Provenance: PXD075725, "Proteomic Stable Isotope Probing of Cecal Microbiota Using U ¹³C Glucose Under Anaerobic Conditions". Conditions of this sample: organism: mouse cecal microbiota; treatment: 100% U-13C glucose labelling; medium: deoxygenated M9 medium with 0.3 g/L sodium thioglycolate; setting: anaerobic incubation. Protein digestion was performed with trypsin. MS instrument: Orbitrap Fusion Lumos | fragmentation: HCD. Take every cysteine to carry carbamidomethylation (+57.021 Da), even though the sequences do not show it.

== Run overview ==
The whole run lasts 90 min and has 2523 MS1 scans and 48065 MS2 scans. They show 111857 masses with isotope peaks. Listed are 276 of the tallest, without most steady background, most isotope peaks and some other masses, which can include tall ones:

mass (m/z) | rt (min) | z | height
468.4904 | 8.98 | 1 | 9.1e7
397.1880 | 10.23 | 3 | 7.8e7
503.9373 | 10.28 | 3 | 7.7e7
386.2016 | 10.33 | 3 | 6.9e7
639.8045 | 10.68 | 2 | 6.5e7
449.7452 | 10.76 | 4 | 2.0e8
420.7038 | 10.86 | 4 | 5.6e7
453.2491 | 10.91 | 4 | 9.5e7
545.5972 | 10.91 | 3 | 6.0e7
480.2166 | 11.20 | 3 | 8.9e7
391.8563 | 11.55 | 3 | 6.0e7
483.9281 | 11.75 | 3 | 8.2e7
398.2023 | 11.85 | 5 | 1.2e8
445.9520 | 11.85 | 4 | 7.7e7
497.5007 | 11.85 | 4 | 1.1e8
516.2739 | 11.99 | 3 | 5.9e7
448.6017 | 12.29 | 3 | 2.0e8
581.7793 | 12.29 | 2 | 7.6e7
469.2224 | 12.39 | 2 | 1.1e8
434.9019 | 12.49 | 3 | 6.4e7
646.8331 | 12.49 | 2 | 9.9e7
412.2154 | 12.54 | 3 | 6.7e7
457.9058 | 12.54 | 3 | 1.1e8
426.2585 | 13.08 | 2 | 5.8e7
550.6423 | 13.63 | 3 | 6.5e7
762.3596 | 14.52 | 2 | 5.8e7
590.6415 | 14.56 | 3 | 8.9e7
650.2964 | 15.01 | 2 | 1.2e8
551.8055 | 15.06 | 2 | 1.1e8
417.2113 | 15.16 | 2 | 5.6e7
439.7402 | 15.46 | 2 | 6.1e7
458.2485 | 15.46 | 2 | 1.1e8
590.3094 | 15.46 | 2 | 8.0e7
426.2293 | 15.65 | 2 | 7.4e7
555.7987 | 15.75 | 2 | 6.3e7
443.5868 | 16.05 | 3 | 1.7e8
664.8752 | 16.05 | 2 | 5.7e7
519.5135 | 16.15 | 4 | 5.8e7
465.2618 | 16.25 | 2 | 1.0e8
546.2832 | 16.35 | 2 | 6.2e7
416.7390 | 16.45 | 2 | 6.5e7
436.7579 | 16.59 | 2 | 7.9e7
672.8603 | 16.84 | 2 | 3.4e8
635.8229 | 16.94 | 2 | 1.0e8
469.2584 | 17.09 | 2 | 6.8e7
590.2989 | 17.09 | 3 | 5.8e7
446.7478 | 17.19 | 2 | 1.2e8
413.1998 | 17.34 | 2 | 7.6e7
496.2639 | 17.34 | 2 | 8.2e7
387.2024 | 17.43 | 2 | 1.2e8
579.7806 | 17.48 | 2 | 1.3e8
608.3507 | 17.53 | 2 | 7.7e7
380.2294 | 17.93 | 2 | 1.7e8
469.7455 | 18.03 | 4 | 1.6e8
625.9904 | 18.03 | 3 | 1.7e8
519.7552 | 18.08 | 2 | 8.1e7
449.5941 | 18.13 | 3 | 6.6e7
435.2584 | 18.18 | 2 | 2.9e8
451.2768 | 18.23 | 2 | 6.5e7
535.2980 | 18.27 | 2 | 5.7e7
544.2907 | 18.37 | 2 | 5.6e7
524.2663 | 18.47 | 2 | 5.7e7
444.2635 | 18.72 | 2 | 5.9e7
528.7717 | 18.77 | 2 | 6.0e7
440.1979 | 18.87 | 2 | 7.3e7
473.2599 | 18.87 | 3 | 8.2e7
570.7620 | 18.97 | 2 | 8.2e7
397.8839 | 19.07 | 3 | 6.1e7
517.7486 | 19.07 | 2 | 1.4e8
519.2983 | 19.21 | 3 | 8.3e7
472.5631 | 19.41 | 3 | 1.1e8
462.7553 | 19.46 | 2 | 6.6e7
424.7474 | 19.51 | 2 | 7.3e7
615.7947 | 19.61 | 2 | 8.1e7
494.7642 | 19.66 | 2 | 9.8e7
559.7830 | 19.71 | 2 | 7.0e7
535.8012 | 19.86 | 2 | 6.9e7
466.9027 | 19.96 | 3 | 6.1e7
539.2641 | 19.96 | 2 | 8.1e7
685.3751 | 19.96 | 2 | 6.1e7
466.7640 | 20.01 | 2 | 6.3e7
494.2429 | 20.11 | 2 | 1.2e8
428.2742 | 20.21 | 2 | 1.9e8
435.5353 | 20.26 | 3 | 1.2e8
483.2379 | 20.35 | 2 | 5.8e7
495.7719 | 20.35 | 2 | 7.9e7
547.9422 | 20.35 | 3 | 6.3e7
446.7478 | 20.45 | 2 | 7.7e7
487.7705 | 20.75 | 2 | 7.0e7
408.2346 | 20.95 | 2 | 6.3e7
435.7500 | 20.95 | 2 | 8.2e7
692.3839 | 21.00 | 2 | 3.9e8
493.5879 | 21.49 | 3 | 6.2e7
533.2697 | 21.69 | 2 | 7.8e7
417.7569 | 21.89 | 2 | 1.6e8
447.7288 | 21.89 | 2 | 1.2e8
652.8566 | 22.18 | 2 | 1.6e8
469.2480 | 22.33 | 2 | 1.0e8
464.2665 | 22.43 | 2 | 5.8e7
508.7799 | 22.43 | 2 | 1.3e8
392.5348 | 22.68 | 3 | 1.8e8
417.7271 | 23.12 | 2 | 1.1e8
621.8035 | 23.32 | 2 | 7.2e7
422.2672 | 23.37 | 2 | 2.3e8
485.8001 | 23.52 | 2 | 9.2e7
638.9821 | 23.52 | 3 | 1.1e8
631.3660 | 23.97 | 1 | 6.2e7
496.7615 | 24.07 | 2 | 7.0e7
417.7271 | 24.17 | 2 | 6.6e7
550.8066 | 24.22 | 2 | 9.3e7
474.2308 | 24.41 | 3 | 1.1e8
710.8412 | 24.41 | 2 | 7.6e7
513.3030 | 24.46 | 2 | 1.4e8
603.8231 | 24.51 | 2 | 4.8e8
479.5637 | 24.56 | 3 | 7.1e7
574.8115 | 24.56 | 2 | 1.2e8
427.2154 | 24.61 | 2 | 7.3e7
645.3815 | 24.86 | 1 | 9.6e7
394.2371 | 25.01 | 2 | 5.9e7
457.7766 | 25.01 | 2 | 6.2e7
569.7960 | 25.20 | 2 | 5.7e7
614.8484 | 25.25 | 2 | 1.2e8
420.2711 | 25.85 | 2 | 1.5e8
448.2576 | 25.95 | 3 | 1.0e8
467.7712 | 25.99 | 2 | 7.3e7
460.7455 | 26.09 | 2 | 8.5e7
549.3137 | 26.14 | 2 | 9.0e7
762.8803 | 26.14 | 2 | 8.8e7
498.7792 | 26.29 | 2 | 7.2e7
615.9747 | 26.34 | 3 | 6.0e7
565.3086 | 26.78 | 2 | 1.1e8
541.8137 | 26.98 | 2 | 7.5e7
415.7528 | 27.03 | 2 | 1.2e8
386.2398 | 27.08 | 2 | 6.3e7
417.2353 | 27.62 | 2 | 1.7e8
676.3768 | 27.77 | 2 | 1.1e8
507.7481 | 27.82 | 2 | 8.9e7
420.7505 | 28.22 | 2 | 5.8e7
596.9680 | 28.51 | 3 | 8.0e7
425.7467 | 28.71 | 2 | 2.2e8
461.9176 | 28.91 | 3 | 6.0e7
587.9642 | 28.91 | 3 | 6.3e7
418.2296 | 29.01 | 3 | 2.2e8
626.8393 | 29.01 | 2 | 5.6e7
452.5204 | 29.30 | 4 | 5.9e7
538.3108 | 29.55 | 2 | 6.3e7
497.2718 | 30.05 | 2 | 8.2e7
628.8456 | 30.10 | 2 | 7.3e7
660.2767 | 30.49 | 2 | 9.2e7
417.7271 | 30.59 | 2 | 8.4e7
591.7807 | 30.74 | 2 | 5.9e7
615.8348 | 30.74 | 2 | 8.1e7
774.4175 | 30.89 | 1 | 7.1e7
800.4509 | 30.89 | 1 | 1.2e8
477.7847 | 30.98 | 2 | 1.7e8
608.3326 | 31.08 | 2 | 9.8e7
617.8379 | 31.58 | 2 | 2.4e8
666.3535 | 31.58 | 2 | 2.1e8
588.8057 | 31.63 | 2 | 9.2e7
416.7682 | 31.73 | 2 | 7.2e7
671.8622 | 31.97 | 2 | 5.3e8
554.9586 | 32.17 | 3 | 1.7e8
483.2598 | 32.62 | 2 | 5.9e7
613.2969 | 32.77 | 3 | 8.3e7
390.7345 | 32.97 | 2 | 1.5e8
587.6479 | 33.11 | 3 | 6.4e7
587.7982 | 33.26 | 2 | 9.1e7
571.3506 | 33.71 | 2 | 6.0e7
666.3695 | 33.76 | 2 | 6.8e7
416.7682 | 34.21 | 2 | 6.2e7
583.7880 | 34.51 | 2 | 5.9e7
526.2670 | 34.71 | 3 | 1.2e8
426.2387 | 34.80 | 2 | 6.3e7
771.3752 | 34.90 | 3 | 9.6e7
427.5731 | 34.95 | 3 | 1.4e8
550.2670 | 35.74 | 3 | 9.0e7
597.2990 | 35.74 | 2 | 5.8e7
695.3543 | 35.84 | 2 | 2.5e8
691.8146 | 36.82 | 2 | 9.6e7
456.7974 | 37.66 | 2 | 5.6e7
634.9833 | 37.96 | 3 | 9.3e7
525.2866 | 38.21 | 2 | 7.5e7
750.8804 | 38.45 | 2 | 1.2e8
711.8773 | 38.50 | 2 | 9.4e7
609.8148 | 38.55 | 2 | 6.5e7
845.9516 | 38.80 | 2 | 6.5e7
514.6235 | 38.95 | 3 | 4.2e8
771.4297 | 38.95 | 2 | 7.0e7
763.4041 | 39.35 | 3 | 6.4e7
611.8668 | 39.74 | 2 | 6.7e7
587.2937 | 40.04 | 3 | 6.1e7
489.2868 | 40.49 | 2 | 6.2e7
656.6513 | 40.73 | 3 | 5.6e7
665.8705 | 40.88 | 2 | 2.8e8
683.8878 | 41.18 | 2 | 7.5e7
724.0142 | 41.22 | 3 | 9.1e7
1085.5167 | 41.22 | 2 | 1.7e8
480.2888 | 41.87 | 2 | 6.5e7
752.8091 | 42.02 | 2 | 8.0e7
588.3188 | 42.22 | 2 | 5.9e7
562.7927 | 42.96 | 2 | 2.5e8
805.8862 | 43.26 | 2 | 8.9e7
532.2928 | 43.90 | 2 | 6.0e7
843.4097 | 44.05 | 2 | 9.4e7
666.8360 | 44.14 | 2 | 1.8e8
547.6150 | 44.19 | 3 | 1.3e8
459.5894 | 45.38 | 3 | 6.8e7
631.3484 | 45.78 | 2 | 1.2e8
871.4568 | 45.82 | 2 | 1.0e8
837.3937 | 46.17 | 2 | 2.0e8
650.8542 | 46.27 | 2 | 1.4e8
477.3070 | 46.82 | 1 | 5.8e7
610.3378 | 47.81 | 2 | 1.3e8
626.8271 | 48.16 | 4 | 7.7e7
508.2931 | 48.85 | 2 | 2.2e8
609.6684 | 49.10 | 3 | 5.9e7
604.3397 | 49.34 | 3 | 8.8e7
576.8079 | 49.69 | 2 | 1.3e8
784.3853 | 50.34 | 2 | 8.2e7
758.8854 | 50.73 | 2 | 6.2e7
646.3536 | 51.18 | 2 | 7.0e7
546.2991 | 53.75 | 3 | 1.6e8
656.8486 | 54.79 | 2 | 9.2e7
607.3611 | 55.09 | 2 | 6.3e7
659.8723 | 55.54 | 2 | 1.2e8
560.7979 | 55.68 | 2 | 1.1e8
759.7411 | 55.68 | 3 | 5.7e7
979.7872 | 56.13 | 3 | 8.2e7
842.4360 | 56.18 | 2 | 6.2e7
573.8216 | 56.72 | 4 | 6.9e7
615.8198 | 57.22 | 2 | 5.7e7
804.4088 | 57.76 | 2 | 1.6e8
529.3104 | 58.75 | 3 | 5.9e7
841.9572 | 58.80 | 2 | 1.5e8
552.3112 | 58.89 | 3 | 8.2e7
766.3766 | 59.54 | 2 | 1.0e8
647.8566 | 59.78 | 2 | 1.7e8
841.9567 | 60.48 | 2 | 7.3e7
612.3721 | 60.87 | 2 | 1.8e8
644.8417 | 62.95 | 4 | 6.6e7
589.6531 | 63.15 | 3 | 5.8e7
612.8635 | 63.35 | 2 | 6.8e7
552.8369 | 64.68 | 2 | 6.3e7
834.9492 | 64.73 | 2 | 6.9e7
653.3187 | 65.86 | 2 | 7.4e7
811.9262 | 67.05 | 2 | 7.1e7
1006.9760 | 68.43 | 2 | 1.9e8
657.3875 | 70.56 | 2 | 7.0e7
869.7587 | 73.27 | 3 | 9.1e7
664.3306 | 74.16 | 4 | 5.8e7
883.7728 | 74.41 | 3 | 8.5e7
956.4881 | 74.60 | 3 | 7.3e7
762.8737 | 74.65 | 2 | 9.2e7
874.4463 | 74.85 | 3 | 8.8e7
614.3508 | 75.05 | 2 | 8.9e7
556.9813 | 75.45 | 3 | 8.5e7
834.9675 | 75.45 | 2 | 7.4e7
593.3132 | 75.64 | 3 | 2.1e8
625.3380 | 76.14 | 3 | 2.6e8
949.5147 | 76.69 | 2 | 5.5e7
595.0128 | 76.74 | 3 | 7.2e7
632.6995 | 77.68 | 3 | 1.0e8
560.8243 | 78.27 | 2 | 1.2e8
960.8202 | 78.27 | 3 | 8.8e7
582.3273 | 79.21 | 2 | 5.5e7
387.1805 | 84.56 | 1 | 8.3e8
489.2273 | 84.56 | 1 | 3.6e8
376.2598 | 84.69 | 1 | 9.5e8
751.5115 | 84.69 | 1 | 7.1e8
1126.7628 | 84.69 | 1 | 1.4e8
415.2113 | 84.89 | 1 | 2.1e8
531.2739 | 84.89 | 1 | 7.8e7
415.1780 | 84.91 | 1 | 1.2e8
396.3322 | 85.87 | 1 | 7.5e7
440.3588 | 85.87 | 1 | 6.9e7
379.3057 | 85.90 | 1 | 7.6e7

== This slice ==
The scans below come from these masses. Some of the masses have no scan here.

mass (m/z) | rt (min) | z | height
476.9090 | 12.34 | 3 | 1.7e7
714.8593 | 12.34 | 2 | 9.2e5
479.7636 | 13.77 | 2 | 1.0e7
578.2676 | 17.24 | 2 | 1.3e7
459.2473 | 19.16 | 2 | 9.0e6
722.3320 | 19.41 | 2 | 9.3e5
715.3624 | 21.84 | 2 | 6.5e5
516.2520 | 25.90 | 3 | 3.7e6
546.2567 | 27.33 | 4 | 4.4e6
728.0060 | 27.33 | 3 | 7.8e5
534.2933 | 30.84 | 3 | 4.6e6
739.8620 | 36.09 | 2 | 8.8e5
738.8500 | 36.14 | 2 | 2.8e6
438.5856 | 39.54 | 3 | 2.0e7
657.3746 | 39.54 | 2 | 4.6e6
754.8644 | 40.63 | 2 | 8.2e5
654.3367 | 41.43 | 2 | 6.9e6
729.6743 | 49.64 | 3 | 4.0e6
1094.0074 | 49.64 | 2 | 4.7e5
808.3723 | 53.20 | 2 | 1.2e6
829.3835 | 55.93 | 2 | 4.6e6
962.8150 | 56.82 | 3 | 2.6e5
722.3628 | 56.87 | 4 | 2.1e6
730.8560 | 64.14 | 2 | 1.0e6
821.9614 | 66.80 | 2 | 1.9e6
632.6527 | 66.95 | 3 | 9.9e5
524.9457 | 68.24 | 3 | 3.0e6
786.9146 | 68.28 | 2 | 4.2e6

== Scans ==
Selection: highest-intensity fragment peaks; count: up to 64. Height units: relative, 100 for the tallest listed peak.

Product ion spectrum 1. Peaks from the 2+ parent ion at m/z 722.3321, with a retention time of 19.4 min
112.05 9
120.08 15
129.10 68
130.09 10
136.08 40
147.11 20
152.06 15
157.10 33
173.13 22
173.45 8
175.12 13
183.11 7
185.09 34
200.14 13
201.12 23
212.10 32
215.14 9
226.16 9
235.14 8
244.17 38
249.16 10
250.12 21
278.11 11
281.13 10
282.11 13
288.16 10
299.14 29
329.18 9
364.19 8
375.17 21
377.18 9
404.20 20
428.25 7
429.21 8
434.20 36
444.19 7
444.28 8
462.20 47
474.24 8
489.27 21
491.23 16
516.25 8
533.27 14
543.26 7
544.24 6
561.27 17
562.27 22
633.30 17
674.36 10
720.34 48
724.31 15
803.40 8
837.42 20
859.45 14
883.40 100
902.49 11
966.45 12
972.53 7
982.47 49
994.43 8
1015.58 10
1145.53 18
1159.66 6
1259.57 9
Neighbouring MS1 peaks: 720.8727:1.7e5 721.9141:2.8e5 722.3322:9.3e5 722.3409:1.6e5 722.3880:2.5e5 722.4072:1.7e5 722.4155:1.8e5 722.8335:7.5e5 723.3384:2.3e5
What each peak is: 129.10 y1-H2O | 130.09 y1-NH3 | 136.08 Imm-Y | 147.11 y1 | 157.10 a2 | 185.09 b2 | 212.10 int PN | 226.16 y2-H2O | 244.17 y2 | 250.12 int NY-CO | 278.11 int NY | 281.13 b3-H2O | 282.11 b3-NH3 | 299.14 b3 | 375.17 int PNY | 377.18 int NYV | 404.20 y3 | 434.20 a4 | 444.19 b4-H2O | 462.20 b4 | 474.24 int PNYV | 491.23 y4 | 533.27 a5 | 543.26 b5-H2O | 544.24 b5-NH3 | 561.27 b5 | 562.27 y5 | 633.30 y6 | 720.34 y7 | 883.40 y8 | 982.47 y9 | 1145.53 y10 | 1259.57 y11
Peptide: SPNYVYSAASCPK
ID confidence: near certain
Lower-ranked matches: n/a

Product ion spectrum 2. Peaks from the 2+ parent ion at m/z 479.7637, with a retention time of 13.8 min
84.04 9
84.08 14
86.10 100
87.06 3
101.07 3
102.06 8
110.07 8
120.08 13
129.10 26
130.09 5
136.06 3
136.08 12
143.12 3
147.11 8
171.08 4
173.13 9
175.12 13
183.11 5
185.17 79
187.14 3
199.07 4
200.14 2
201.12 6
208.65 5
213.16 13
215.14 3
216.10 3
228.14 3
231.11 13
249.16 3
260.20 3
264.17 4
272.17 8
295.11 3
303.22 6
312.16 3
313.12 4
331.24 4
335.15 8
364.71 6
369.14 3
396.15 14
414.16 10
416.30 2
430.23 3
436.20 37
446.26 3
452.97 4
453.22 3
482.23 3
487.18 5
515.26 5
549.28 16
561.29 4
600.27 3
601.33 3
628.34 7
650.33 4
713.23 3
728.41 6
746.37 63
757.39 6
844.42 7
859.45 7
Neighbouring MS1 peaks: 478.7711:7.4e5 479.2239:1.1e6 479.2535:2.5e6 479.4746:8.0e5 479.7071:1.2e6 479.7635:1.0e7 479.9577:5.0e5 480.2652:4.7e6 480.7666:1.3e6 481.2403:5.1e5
What each peak is: 84.04 Imm-Q-NH3 | 84.08 Imm-K-NH3 | 86.10 Imm-L/I | 101.07 Imm-Q | 129.10 y1-H2O | 130.09 y1-NH3 | 147.11 y1 | 185.17 a2 | 213.16 b2 | 260.20 y2 | 331.24 y3 | 430.23 y8²⁺ | 446.26 y4 | 561.29 y5 | 746.37 y7 | 859.45 y8
Peptide: VIGQDDAIK
ID confidence: near certain
Lower-ranked matches: n/a

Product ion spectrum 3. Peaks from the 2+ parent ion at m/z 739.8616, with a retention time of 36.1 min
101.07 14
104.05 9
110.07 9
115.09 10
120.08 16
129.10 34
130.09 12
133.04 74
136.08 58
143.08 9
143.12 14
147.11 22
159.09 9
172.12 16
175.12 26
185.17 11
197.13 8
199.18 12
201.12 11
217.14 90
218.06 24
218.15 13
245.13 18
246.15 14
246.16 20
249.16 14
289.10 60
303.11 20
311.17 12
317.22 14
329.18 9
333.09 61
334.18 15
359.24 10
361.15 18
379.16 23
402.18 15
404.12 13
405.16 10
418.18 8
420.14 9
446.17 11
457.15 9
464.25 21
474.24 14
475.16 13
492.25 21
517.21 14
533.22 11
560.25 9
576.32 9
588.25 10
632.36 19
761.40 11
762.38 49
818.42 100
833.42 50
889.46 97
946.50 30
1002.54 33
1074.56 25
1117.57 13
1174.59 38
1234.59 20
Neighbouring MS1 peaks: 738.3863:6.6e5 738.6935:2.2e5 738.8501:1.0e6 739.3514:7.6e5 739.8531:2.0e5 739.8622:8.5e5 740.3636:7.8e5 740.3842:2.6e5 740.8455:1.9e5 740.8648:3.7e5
What each peak is: 115.09 a2 | 133.04 Imm-C(cam) | 143.08 b2 | 175.12 y1 | 246.16 y2 | 289.10 int ACG | 303.11 b3 | 333.09 int CGD | 359.24 y3 | 404.12 int ACGD | 446.17 int CGDL | 457.15 b5-H2O | 475.16 b5 | 560.25 a6 | 588.25 b6 | 632.36 y5 | 761.40 y6 | 818.42 y7 | 889.46 y8 | 1002.54 y9 | 1117.57 y10 | 1174.59 y11
Peptide: AACGDLAGECLIAR at M+2
ID confidence: very likely
Lower-ranked matches: n/a

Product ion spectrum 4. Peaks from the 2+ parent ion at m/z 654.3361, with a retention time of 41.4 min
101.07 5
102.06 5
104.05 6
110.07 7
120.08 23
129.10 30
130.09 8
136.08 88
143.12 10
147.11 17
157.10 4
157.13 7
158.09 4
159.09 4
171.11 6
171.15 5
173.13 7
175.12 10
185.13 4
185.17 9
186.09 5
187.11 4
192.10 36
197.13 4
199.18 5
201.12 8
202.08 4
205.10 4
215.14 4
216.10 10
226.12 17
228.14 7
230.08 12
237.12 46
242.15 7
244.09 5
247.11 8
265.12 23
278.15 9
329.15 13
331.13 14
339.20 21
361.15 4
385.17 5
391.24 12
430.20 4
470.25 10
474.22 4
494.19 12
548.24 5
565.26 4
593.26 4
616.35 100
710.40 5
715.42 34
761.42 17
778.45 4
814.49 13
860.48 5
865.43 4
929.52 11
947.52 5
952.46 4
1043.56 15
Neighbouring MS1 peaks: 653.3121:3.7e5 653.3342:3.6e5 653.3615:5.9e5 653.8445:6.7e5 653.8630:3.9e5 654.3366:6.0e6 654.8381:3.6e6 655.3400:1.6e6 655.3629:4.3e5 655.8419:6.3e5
What each peak is: 101.07 Imm-Q | 104.05 Imm-M | 129.10 y1-H2O | 130.09 y1-NH3 | 136.08 Imm-Y | 147.11 y1 | 197.13 int VP | 202.08 int ND-CO | 216.10 int TN | 226.12 int PQ | 230.08 int ND | 237.12 a2 | 242.15 int QL | 247.11 b2-H2O | 265.12 b2 | 278.15 y2 | 329.15 int NDV | 331.13 int TND | 339.20 int PQL | 361.15 b3-H2O | 391.24 y3 | 430.20 int TNDV | 470.25 int PQLM | 494.19 b4 | 565.26 a5 | 593.26 b5 | 616.35 y5 | 715.42 y6 | 814.49 y7 | 929.52 y8 | 1043.56 y9
Peptide: YTNDVVPQLMK
ID confidence: near certain
Lower-ranked matches: n/a

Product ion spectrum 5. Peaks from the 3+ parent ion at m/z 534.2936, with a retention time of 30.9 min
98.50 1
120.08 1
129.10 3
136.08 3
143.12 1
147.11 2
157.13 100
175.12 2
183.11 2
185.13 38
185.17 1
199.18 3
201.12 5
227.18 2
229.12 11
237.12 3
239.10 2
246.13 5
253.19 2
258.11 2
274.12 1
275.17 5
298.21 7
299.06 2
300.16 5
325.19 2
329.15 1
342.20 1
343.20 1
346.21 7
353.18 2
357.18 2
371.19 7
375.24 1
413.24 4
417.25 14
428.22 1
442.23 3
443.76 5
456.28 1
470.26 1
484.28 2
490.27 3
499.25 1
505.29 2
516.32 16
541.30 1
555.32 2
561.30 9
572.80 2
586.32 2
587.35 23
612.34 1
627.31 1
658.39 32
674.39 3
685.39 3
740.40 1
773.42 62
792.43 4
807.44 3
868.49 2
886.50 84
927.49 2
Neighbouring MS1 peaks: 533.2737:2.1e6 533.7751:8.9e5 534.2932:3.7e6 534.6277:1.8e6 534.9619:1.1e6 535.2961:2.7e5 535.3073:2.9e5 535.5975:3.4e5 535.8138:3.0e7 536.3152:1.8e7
What each peak is: no assignments
Peptide: no confident match

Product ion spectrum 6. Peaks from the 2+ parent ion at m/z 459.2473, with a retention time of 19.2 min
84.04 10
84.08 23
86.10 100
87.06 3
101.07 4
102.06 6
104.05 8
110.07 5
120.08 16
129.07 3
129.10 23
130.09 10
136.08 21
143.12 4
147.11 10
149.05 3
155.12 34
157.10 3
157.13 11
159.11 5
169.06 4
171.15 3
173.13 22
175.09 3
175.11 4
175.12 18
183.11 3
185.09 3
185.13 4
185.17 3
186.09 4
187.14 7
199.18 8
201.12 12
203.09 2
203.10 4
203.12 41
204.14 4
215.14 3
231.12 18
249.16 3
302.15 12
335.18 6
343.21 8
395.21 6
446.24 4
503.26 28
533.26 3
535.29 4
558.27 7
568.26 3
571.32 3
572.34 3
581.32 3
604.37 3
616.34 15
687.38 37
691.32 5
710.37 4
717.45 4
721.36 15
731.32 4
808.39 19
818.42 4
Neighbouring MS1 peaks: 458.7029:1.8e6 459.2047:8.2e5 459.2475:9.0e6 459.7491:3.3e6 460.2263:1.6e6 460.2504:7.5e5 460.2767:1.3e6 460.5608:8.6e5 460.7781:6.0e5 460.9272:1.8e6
What each peak is: 86.10 Imm-L/I | 104.05 Imm-M | 129.10 int GV-CO | 157.10 int GV | 157.13 int AI-CO | 175.09 int MA-CO | 175.12 y1 | 185.13 int AI | 203.09 int MA | 203.12 a2 | 231.12 b2 | 302.15 b3 | 446.24 y4 | 503.26 y5 | 616.34 y6 | 687.38 y7 | 818.42 y8
Peptide: VMAIGGVDR
ID confidence: near certain
Lower-ranked matches: n/a

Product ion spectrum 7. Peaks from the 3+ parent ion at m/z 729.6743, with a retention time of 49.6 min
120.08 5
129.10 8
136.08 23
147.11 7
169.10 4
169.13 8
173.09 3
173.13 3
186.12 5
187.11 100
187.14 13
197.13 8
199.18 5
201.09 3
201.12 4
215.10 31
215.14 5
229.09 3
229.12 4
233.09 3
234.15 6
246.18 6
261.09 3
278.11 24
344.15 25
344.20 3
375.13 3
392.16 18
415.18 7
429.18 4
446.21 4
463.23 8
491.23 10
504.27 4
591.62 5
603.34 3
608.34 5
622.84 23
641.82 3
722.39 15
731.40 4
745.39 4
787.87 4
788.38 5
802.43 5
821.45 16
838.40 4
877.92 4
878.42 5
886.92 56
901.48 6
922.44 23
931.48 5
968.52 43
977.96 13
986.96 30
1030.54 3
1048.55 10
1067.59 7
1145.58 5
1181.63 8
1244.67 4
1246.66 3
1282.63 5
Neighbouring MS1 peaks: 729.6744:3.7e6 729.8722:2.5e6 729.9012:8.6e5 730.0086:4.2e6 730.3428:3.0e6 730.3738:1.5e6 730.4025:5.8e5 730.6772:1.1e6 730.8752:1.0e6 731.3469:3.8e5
What each peak is: 129.10 y1-H2O | 136.08 Imm-Y | 147.11 y1 | 169.10 int AP | 173.09 int EA-CO | 187.11 a2 | 201.09 int EA | 201.12 int VE-CO | 215.10 b2 | 229.12 int VE | 246.18 y2 | 344.15 b3 | 415.18 b4 | 504.27 y4 | 603.34 y5 | 641.82 y11²⁺ | 731.40 y6 | 787.87 y13²⁺ | 788.38 y13²⁺ 13C | 802.43 y7 | 838.40 y14²⁺ | 877.92 y15-H2O²⁺ | 878.42 y15-NH3²⁺ | 886.92 y15²⁺ | 922.44 y16²⁺ | 931.48 y8 | 977.96 y17-H2O²⁺ | 986.96 y17²⁺ | 1030.54 y9 | 1145.58 y10 | 1282.63 y11
Peptide: DVEAPTYEHDVEAQVEEVK
ID confidence: near certain
Lower-ranked matches: n/a
Probably mixed in: YNNVFVNGGFISK, charge 2, m/z 729.87; its peaks: 234.15 y2 | 278.11 b2 | 392.16 b3 | 491.23 b4 | 608.34 y6 | 722.39 y7 | 821.45 y8 | 968.52 y9 | 1067.59 y10 | 1181.63 y11

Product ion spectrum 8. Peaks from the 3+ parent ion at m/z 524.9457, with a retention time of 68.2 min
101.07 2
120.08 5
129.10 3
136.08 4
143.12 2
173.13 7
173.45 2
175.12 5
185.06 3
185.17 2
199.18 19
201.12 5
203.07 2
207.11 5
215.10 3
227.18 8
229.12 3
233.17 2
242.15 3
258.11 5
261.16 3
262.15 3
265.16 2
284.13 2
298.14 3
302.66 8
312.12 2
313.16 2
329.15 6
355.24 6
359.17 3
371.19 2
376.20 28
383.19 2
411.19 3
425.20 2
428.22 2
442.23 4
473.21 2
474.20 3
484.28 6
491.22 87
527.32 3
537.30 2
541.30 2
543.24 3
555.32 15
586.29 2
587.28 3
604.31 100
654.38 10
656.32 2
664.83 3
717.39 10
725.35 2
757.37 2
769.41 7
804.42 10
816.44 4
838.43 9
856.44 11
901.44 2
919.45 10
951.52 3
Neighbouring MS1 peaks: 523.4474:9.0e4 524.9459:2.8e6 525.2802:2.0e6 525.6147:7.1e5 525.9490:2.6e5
What each peak is: 101.07 Imm-Q | 173.13 int SL-CO | 175.12 y1 | 185.06 int DS-H2O | 199.18 a2 | 201.12 int SL | 203.07 int DS | 215.10 int VD | 227.18 b2 | 229.12 int LD | 242.15 int LQ | 258.11 int QE | 262.15 y2 | 302.66 y5²⁺ | 329.15 int QEA | 355.24 b3 | 359.17 y3-NH3 | 371.19 int LQE | 376.20 y3 | 428.22 int QEAV | 442.23 int LQEA | 473.21 y4-H2O | 474.20 y4-NH3 | 484.28 b4 | 491.22 y4 | 527.32 a5 | 537.30 b5-H2O | 555.32 b5 | 586.29 y5-H2O | 587.28 y5-NH3 | 604.31 y5 | 654.38 b6 | 664.83 y12-H2O²⁺ | 717.39 y6 | 769.41 b7 | 804.42 y7 | 838.43 b8-H2O | 856.44 b8 | 901.44 y8-H2O | 919.45 y8 | 951.52 b9-H2O
Peptide: LLQEAVDSLLDNSR
ID confidence: near certain
Lower-ranked matches: n/a

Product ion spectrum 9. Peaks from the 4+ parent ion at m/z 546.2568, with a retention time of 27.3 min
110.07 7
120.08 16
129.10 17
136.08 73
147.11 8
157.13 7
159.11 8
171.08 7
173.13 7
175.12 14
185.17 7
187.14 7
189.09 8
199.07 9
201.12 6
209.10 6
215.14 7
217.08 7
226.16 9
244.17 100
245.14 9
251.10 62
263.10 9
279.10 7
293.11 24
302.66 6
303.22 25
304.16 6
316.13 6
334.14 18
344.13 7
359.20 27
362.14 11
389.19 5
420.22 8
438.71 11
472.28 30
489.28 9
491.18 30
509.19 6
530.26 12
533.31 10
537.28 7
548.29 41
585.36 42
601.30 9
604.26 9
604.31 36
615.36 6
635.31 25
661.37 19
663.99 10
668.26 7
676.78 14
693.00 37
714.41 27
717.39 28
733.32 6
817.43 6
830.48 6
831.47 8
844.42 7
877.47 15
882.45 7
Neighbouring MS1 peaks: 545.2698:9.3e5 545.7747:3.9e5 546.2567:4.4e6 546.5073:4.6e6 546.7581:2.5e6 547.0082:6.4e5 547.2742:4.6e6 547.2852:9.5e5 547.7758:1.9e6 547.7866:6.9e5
What each peak is: 110.07 Imm-H | 136.08 Imm-Y | 175.12 y1 | 245.14 y4²⁺ | 251.10 a2 | 279.10 b2 | 302.66 y5²⁺ | 303.22 y2 | 359.20 y6²⁺ | 489.28 y4 | 537.28 y9²⁺ | 604.31 y5 | 635.31 y16³⁺ | 668.26 b11-NH3²⁺ | 676.78 b11²⁺ | 717.39 y6 | 733.32 b12²⁺ | 830.48 y7
Peptide: DYDSHKEYANELLDADKR
ID confidence: very likely
Lower-ranked matches: n/a

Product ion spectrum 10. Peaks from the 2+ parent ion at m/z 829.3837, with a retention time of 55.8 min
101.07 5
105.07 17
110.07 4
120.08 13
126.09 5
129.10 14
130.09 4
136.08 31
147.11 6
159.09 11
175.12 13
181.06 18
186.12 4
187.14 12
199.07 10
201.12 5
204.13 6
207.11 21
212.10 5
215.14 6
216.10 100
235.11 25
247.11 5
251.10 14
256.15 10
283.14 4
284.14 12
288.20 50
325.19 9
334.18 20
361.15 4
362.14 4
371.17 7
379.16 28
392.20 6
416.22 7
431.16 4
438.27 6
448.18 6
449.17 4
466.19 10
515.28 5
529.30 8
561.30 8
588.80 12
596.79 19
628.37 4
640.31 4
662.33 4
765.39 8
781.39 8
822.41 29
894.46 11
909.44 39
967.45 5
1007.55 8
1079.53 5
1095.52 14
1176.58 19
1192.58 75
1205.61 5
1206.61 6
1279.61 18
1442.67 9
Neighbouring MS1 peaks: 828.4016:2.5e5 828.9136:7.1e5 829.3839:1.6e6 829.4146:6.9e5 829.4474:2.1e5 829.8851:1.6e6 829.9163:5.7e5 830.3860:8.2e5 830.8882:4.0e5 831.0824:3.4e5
What each peak is: 101.07 Imm-Q | 120.08 Imm-F | 136.08 Imm-Y | 159.09 Imm-W | 175.12 y1 | 199.07 b2-NH3 | 216.10 b2 | 251.10 int YS | 256.15 int PW-CO | 284.14 int PW | 288.20 y2 | 361.15 b3-H2O | 362.14 b3-NH3 | 371.17 int SPW | 379.16 b3 | 448.18 b4-H2O | 449.17 b4-NH3 | 466.19 b4 | 561.30 y5 | 596.79 y11²⁺ | 640.31 y12²⁺ | 765.39 y7 | 822.41 y8 | 909.44 y9 | 1095.52 y10 | 1192.58 y11 | 1279.61 y12 | 1442.67 y13
Peptide: SQYSPWSGGFGTDLR
ID confidence: near certain
Lower-ranked matches: n/a
Probably mixed in: AYVFPGQGAQFVGMGK, charge 2, m/z 828.91; its peaks: 147.11 y1 | 204.13 y2 | 235.11 b2 | 334.18 b3 | 392.20 y4 | 1079.53 y11 | 1176.58 y12

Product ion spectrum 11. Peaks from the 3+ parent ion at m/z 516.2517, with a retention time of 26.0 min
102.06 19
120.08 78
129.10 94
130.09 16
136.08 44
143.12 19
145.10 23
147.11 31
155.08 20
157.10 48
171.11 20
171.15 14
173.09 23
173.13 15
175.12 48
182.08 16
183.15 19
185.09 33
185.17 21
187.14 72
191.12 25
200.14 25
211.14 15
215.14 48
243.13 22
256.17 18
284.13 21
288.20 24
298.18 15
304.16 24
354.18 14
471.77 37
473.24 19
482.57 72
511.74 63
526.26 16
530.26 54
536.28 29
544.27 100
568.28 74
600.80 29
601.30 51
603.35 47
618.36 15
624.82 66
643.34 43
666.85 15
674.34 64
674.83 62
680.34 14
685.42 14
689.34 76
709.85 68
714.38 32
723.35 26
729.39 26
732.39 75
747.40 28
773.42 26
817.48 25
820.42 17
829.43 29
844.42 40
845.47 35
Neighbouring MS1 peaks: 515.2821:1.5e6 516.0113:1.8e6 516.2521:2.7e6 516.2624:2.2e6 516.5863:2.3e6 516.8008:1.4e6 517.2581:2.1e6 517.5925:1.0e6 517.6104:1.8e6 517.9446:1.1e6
What each peak is: 102.06 Imm-E | 129.10 y1-H2O | 130.09 y1-NH3 | 147.11 y1 | 171.11 a2 | 482.57 y13³⁺ | 526.26 b10-H2O²⁺ | 544.27 y10-NH3²⁺ | 674.83 y12²⁺ | 723.35 y13²⁺ | 820.42 y7
Peptide: TPDENGLDKVEAMK
ID confidence: very likely
Lower-ranked matches: n/a

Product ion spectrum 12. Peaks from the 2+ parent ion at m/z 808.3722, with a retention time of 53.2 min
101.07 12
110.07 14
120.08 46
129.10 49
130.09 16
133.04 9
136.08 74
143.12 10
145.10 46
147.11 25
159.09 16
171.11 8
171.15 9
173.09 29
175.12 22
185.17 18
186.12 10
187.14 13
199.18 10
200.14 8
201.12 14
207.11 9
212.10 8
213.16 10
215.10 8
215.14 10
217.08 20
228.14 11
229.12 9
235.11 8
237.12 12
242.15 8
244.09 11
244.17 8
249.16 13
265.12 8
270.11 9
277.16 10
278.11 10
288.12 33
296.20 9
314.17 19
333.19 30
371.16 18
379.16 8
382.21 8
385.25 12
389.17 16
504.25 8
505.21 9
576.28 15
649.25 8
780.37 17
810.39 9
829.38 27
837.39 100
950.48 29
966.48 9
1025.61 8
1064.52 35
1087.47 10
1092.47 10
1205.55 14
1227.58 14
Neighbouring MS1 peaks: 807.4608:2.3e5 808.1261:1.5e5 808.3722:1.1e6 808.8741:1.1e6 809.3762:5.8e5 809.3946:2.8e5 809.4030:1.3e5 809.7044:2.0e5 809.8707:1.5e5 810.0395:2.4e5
What each peak is: 120.08 Imm-F | 129.10 y1-H2O | 130.09 y1-NH3 | 136.08 Imm-Y | 143.12 int IG-CO | 145.10 a2 | 147.11 y1 | 159.09 Imm-W | 171.11 int IG | 173.09 b2 | 200.14 int NI-CO | 217.08 int DT | 228.14 int NI | 237.12 int TY-CO | 244.09 int NE | 265.12 int TY | 270.11 b3-H2O | 278.11 int YN | 288.12 b3 | 333.19 y2 | 371.16 b4-H2O | 379.16 int TYN | 389.17 b4 | 576.28 y4 | 649.25 b6-NH3 | 780.37 y6 | 837.39 y7 | 950.48 y8 | 1064.52 y9 | 1227.58 y10
Peptide: TADTYNIGGFNEWK
ID confidence: near certain
Lower-ranked matches: n/a

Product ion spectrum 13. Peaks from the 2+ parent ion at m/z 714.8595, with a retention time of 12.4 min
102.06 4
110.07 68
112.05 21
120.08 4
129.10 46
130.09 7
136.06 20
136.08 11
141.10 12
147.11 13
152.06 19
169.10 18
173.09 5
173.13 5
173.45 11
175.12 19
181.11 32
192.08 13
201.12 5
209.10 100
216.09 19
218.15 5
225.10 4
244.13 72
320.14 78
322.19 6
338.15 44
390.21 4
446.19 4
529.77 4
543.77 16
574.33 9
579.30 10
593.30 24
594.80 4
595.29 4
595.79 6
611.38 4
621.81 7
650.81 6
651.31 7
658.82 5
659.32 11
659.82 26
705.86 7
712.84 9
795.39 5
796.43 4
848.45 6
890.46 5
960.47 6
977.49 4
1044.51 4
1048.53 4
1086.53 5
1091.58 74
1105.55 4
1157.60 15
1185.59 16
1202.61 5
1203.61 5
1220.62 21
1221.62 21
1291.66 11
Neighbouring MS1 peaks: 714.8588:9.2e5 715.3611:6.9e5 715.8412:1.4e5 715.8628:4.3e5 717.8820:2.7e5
What each peak is: 102.06 Imm-E | 110.07 Imm-H | 120.08 Imm-F | 141.10 int PA-CO | 169.10 int PA | 181.11 a2 | 209.10 b2 | 244.13 y3 | 320.14 b3-H2O | 338.15 b3 | 543.77 b10²⁺ | 593.30 b11²⁺ | 705.86 precursor-H2O²⁺ | 795.39 b7 | 977.49 y10-NH3 | 1086.53 b10 | 1091.58 y11 | 1157.60 a11 | 1185.59 b11 | 1202.61 y12-H2O | 1203.61 y12-H2O 13C | 1220.62 y12 | 1221.62 y12 13C | 1291.66 y13
Peptide: HAEPGFRPGHVPAG
ID confidence: very likely
Lower-ranked matches: n/a

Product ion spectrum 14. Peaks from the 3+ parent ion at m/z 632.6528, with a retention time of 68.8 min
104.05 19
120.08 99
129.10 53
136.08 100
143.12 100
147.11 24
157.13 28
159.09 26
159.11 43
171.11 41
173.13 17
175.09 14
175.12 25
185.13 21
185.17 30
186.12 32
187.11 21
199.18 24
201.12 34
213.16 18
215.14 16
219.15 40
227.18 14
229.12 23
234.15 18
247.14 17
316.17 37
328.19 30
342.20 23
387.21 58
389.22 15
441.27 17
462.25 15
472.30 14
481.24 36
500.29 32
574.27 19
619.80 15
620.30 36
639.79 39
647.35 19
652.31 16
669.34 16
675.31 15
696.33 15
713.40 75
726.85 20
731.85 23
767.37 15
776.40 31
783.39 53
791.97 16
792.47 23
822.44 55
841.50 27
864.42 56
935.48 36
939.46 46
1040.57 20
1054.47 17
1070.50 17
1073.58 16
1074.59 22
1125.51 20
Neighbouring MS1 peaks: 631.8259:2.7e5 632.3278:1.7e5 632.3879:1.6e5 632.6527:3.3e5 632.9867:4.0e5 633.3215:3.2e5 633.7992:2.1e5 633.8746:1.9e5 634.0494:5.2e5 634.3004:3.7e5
What each peak is: 120.08 Imm-F | 136.08 Imm-Y | 175.12 y1 | 481.24 y9²⁺ | 620.30 y6 | 767.37 y7 | 864.42 y8 | 935.48 b7
Peptide: FLLHYNFPPFSTGEAR
ID confidence: very likely
Lower-ranked matches: n/a

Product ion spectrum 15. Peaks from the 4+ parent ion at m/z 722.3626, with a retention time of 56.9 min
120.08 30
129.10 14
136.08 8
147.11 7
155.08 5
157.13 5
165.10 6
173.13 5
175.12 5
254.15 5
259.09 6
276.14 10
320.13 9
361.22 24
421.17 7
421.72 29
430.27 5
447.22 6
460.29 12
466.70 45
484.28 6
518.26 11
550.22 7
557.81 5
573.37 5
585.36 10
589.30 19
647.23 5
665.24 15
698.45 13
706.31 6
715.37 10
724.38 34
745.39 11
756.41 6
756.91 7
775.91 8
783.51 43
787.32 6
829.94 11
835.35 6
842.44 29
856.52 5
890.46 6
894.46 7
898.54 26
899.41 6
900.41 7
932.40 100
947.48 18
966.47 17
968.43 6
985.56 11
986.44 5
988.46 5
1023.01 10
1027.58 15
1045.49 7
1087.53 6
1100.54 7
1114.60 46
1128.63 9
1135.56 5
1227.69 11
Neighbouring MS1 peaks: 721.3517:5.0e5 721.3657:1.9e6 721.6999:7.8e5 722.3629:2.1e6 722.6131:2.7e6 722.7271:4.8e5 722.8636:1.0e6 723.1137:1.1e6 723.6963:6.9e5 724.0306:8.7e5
What each peak is: 120.08 Imm-F | 129.10 y1-H2O | 147.11 y1 | 254.15 int PGV | 421.72 y9²⁺ | 447.22 y4 | 518.26 y5 | 589.30 y6 | 745.39 y8 | 756.41 y15²⁺ | 756.91 y15²⁺ 13C | 829.94 y16²⁺ | 842.44 y9 | 894.46 y17²⁺ | 899.41 b10 | 966.47 b19²⁺ | 968.43 b11-H2O | 986.44 b11 | 1023.01 b20²⁺
Peptide: MSHISTGGGASLEFLEGKELPGVAAANDK
ID confidence: very likely
Lower-ranked matches: n/a

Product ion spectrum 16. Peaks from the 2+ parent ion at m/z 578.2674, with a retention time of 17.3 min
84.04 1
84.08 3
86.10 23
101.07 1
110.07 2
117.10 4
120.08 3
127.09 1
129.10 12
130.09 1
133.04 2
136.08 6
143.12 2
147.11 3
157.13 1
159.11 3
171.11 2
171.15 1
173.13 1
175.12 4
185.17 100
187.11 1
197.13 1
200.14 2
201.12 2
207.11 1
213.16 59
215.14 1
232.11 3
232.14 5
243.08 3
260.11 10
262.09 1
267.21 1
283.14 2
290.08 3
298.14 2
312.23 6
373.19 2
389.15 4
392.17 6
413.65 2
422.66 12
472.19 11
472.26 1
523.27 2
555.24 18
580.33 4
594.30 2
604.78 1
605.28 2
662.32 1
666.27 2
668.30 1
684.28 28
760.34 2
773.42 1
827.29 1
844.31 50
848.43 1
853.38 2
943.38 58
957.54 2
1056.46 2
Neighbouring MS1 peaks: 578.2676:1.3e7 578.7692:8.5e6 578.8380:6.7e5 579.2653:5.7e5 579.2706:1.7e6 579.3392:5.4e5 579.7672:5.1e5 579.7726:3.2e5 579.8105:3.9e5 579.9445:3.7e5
What each peak is: 84.04 Imm-E-H2O | 86.10 Imm-L/I | 133.04 Imm-C(cam) | 136.08 Imm-Y | 175.12 y1 | 185.17 a2 | 213.16 b2 | 232.11 int VC-CO | 232.14 y2 | 260.11 int VC | 262.09 int CE-CO | 290.08 int CE | 312.23 b3 | 373.19 int IVC | 389.15 int VCE | 392.17 y3 | 413.65 y6-H2O²⁺ | 422.66 y6²⁺ | 472.19 y7²⁺ | 472.26 b4 | 555.24 y4 | 666.27 y5-H2O | 684.28 y5 | 827.29 y6-NH3 | 844.31 y6 | 943.38 y7 | 1056.46 y8
Peptide: VIVCEYCGR
ID confidence: near certain
Lower-ranked matches: n/a

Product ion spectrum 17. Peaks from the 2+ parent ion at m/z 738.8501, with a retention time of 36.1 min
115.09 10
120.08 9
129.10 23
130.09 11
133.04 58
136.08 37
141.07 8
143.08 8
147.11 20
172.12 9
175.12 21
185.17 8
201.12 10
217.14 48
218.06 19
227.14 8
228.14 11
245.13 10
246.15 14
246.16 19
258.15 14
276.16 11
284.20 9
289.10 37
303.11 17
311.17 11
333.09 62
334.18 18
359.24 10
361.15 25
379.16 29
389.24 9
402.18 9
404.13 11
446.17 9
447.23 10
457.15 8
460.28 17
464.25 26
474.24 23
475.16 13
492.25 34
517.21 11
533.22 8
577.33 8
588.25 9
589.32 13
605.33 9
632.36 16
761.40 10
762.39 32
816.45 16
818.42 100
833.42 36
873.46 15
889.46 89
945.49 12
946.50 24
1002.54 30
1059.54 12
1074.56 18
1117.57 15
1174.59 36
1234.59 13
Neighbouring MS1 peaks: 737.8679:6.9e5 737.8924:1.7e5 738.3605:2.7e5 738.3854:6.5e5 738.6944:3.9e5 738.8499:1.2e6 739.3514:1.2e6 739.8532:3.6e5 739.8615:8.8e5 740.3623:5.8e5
What each peak is: 115.09 a2 | 133.04 Imm-C(cam) | 143.08 b2 | 175.12 y1 | 246.16 y2 | 289.10 int ACG | 303.11 b3 | 333.09 int CGD | 359.24 y3 | 404.13 int ACGD | 446.17 int CGDL | 457.15 b5-H2O | 475.16 b5 | 588.25 b6 | 632.36 y5 | 761.40 y6 | 818.42 y7 | 889.46 y8 | 1002.54 y9 | 1117.57 y10 | 1174.59 y11
Peptide: AACGDLAGECLIAR
ID confidence: near certain
Lower-ranked matches: n/a

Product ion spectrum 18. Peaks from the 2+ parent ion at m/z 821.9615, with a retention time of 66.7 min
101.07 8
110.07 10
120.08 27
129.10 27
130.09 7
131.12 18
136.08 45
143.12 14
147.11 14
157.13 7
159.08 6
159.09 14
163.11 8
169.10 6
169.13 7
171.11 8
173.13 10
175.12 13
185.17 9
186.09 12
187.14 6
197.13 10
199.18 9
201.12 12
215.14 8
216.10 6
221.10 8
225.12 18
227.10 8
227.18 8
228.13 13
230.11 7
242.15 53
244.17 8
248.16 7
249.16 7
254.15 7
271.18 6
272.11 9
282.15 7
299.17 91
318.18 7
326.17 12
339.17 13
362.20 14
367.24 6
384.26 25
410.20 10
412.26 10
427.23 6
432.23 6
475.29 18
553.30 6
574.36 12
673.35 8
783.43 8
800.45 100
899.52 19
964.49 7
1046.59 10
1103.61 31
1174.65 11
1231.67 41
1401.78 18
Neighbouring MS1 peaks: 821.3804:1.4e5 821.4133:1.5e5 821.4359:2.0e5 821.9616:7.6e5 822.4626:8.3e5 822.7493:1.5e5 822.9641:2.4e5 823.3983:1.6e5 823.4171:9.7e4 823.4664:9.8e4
What each peak is: no assignments
Peptide: unknown

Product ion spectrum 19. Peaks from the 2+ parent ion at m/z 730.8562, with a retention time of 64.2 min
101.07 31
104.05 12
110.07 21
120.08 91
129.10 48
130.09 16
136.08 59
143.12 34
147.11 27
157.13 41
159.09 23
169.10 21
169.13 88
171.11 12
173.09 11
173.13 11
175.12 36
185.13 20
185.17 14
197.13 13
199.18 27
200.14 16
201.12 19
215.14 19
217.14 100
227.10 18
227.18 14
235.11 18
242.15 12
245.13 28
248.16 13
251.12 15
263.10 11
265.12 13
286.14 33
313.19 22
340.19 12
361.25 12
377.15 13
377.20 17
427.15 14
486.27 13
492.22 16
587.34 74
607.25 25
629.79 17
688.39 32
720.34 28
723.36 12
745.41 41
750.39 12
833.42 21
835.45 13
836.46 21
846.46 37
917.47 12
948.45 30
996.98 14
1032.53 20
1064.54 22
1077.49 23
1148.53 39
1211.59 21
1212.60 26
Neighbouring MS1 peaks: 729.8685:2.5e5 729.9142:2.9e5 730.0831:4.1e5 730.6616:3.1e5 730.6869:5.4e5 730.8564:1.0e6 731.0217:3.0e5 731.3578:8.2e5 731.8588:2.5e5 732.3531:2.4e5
What each peak is: 101.07 Imm-Q | 104.05 Imm-M | 157.13 a2 | 175.12 y1 | 185.13 b2 | 313.19 b3 | 377.20 y3 | 492.22 y4 | 607.25 y5 | 629.79 y11-H2O²⁺ | 720.34 y6 | 723.36 b7-H2O | 833.42 y7 | 836.46 b8-H2O | 948.45 y8 | 1077.49 y9 | 1148.53 y10
Peptide: ALQAEDLLDDAMR
ID confidence: near certain
Lower-ranked matches: n/a

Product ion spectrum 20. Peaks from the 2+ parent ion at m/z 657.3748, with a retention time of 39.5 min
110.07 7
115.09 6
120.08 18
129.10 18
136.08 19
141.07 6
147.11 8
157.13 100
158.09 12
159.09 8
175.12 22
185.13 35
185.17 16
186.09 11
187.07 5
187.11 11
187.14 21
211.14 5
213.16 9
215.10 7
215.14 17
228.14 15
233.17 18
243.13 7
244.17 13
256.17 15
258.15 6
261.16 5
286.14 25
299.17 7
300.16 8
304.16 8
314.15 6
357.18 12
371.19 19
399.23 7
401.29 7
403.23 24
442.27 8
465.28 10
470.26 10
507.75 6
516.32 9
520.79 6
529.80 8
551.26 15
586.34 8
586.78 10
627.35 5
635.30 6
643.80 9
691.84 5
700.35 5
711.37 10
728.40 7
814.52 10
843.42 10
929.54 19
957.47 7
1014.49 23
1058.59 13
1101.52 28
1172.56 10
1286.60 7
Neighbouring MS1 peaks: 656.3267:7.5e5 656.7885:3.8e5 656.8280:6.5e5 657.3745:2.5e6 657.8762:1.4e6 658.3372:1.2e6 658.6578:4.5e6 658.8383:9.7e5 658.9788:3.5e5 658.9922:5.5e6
What each peak is: 158.09 y1-NH3 | 175.12 y1 | 357.18 b4 | 403.23 y3 | 442.27 a5 | 470.26 b5 | 516.32 y4 | 520.79 b10²⁺ | 627.35 y5-H2O
Peptide: AVADIKAELEVR
ID confidence: very likely
Lower-ranked matches: n/a

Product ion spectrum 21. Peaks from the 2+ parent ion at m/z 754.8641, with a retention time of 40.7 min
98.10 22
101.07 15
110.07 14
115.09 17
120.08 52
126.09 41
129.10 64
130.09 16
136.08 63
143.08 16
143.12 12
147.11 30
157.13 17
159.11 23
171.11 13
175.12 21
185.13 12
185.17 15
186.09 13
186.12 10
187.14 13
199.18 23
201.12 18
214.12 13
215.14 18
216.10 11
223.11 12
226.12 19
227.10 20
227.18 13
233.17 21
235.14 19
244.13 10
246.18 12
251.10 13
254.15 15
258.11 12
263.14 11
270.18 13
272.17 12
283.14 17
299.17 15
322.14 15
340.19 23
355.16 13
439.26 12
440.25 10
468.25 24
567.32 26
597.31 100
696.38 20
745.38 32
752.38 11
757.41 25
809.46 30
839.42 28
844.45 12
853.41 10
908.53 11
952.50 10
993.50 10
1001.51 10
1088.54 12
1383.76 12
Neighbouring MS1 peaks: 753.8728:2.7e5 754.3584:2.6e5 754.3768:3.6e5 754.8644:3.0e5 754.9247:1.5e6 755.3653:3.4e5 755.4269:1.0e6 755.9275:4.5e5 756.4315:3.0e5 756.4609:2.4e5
What each peak is: 115.09 a2 | 129.10 y1-H2O | 130.09 y1-NH3 | 136.08 Imm-Y | 143.08 b2 | 147.11 y1 | 186.12 a3 | 214.12 b3 | 246.18 y2 | 752.38 y6 | 839.42 y7 | 952.50 y8
Peptide: AAADNNLSYLDDVK
ID confidence: near certain
Lower-ranked matches: n/a
Probably mixed in: LLEGSTVLVPPNGGR, charge 2, m/z 754.92; its peaks: 175.12 y1 | 227.18 b2 | 597.31 y6 | 696.38 y7 | 809.46 y8 | 908.53 y9

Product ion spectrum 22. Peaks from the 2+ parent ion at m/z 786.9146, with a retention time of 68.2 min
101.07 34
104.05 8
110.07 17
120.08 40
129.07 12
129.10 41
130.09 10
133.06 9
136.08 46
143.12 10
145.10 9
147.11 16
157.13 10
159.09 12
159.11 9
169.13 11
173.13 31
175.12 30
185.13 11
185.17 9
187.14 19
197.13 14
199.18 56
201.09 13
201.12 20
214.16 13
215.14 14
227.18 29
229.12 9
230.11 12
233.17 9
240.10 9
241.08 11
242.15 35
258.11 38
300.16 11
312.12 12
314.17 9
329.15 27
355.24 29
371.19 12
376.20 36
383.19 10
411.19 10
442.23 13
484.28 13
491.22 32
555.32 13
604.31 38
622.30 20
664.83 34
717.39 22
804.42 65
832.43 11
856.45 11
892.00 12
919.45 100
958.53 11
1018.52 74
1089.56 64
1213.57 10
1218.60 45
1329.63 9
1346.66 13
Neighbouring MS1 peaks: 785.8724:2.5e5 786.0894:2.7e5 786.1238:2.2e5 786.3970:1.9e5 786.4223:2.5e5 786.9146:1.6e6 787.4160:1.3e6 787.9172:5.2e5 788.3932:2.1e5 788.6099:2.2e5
Same neutral mass as scan 8, at another charge and at about the same time. Shared peaks include scan 8's b8, y1, y3, y4, y5, y6, y7 and y8.
What each peak is: 101.07 Imm-Q | 173.13 int SL-CO | 175.12 y1 | 199.18 a2 | 201.09 int EA | 201.12 int SL | 214.16 int LQ-CO | 227.18 b2 | 229.12 int LD | 230.11 int QE-CO | 240.10 int QE-H2O | 242.15 int LQ | 258.11 int QE | 300.16 int EAV | 329.15 int QEA | 355.24 b3 | 371.19 int LQE | 376.20 y3 | 442.23 int LQEA | 484.28 b4 | 491.22 y4 | 555.32 b5 | 604.31 y5 | 664.83 y12-H2O²⁺ | 717.39 y6 | 804.42 y7 | 856.45 b8 | 919.45 y8 | 1018.52 y9 | 1089.56 y10 | 1218.60 y11 | 1329.63 y12-NH3 | 1346.66 y12
Peptide: LLQEAVDSLLDNSR
ID confidence: near certain
Lower-ranked matches: n/a

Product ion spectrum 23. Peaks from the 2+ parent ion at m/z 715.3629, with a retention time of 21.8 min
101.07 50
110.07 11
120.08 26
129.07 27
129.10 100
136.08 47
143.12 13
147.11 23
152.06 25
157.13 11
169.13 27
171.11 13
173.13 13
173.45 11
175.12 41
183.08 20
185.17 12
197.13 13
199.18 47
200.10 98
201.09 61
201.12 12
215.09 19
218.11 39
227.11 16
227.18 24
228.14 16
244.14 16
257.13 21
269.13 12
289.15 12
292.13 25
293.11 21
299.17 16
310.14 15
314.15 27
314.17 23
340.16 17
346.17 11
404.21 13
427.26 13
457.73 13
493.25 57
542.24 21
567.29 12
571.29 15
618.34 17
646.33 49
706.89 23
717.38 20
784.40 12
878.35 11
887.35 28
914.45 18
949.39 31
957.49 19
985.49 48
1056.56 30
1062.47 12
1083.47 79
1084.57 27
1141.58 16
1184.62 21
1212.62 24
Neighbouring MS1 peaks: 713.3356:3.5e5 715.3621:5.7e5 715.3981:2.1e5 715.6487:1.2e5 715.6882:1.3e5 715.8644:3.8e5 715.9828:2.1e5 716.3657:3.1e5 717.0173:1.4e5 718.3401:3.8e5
What each peak is: 101.07 Imm-Q | 120.08 Imm-F | 200.10 y2-H2O | 201.09 y2-NH3 | 218.11 y2 | 227.11 b2-NH3 | 228.14 int AVG | 244.14 b2 | 257.13 int GAQ | 269.13 int PGN | 289.15 y3 | 299.17 int AVGA | 340.16 int APGN | 346.17 y4 | 457.73 b9²⁺ | 493.25 b10²⁺ | 571.29 b12²⁺ | 618.34 a6 | 646.33 b6 | 784.40 y9 | 914.45 b9 | 957.49 a10 | 985.49 b10 | 1056.56 a11 | 1084.57 b11 | 1141.58 b12 | 1184.62 a13 | 1212.62 b13
Peptide: SRPFSAPGNAVGAQA
ID confidence: near certain
Lower-ranked matches: n/a

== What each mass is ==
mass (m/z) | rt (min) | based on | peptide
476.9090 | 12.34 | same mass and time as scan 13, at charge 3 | HAEPGFRPGHVPAG
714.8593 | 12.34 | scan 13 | HAEPGFRPGHVPAG
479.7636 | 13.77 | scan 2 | VIGQDDAIK
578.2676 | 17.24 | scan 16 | VIVCEYCGR
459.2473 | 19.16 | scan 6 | VMAIGGVDR
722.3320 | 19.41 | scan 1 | SPNYVYSAASCPK
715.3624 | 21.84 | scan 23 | SRPFSAPGNAVGAQA
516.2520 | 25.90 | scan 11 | TPDENGLDKVEAMK
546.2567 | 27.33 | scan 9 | DYDSHKEYANELLDADKR
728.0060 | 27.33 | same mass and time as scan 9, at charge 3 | DYDSHKEYANELLDADKR
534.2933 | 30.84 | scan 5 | not assigned
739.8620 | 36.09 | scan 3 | AACGDLAGECLIAR at M+2
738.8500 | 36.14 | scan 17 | AACGDLAGECLIAR
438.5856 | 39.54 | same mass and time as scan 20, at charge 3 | AVADIKAELEVR
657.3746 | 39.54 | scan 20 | AVADIKAELEVR
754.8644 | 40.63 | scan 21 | AAADNNLSYLDDVK
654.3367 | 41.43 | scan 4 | YTNDVVPQLMK
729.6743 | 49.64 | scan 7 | DVEAPTYEHDVEAQVEEVK
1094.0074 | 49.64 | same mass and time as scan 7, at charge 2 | DVEAPTYEHDVEAQVEEVK
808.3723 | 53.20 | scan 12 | TADTYNIGGFNEWK
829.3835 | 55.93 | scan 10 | SQYSPWSGGFGTDLR
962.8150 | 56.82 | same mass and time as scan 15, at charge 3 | MSHISTGGGASLEFLEGKELPGVAAANDK
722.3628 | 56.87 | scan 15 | MSHISTGGGASLEFLEGKELPGVAAANDK
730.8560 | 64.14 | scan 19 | ALQAEDLLDDAMR
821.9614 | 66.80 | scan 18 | not assigned
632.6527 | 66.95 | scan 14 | FLLHYNFPPFSTGEAR
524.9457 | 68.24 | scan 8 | LLQEAVDSLLDNSR
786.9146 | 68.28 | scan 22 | LLQEAVDSLLDNSR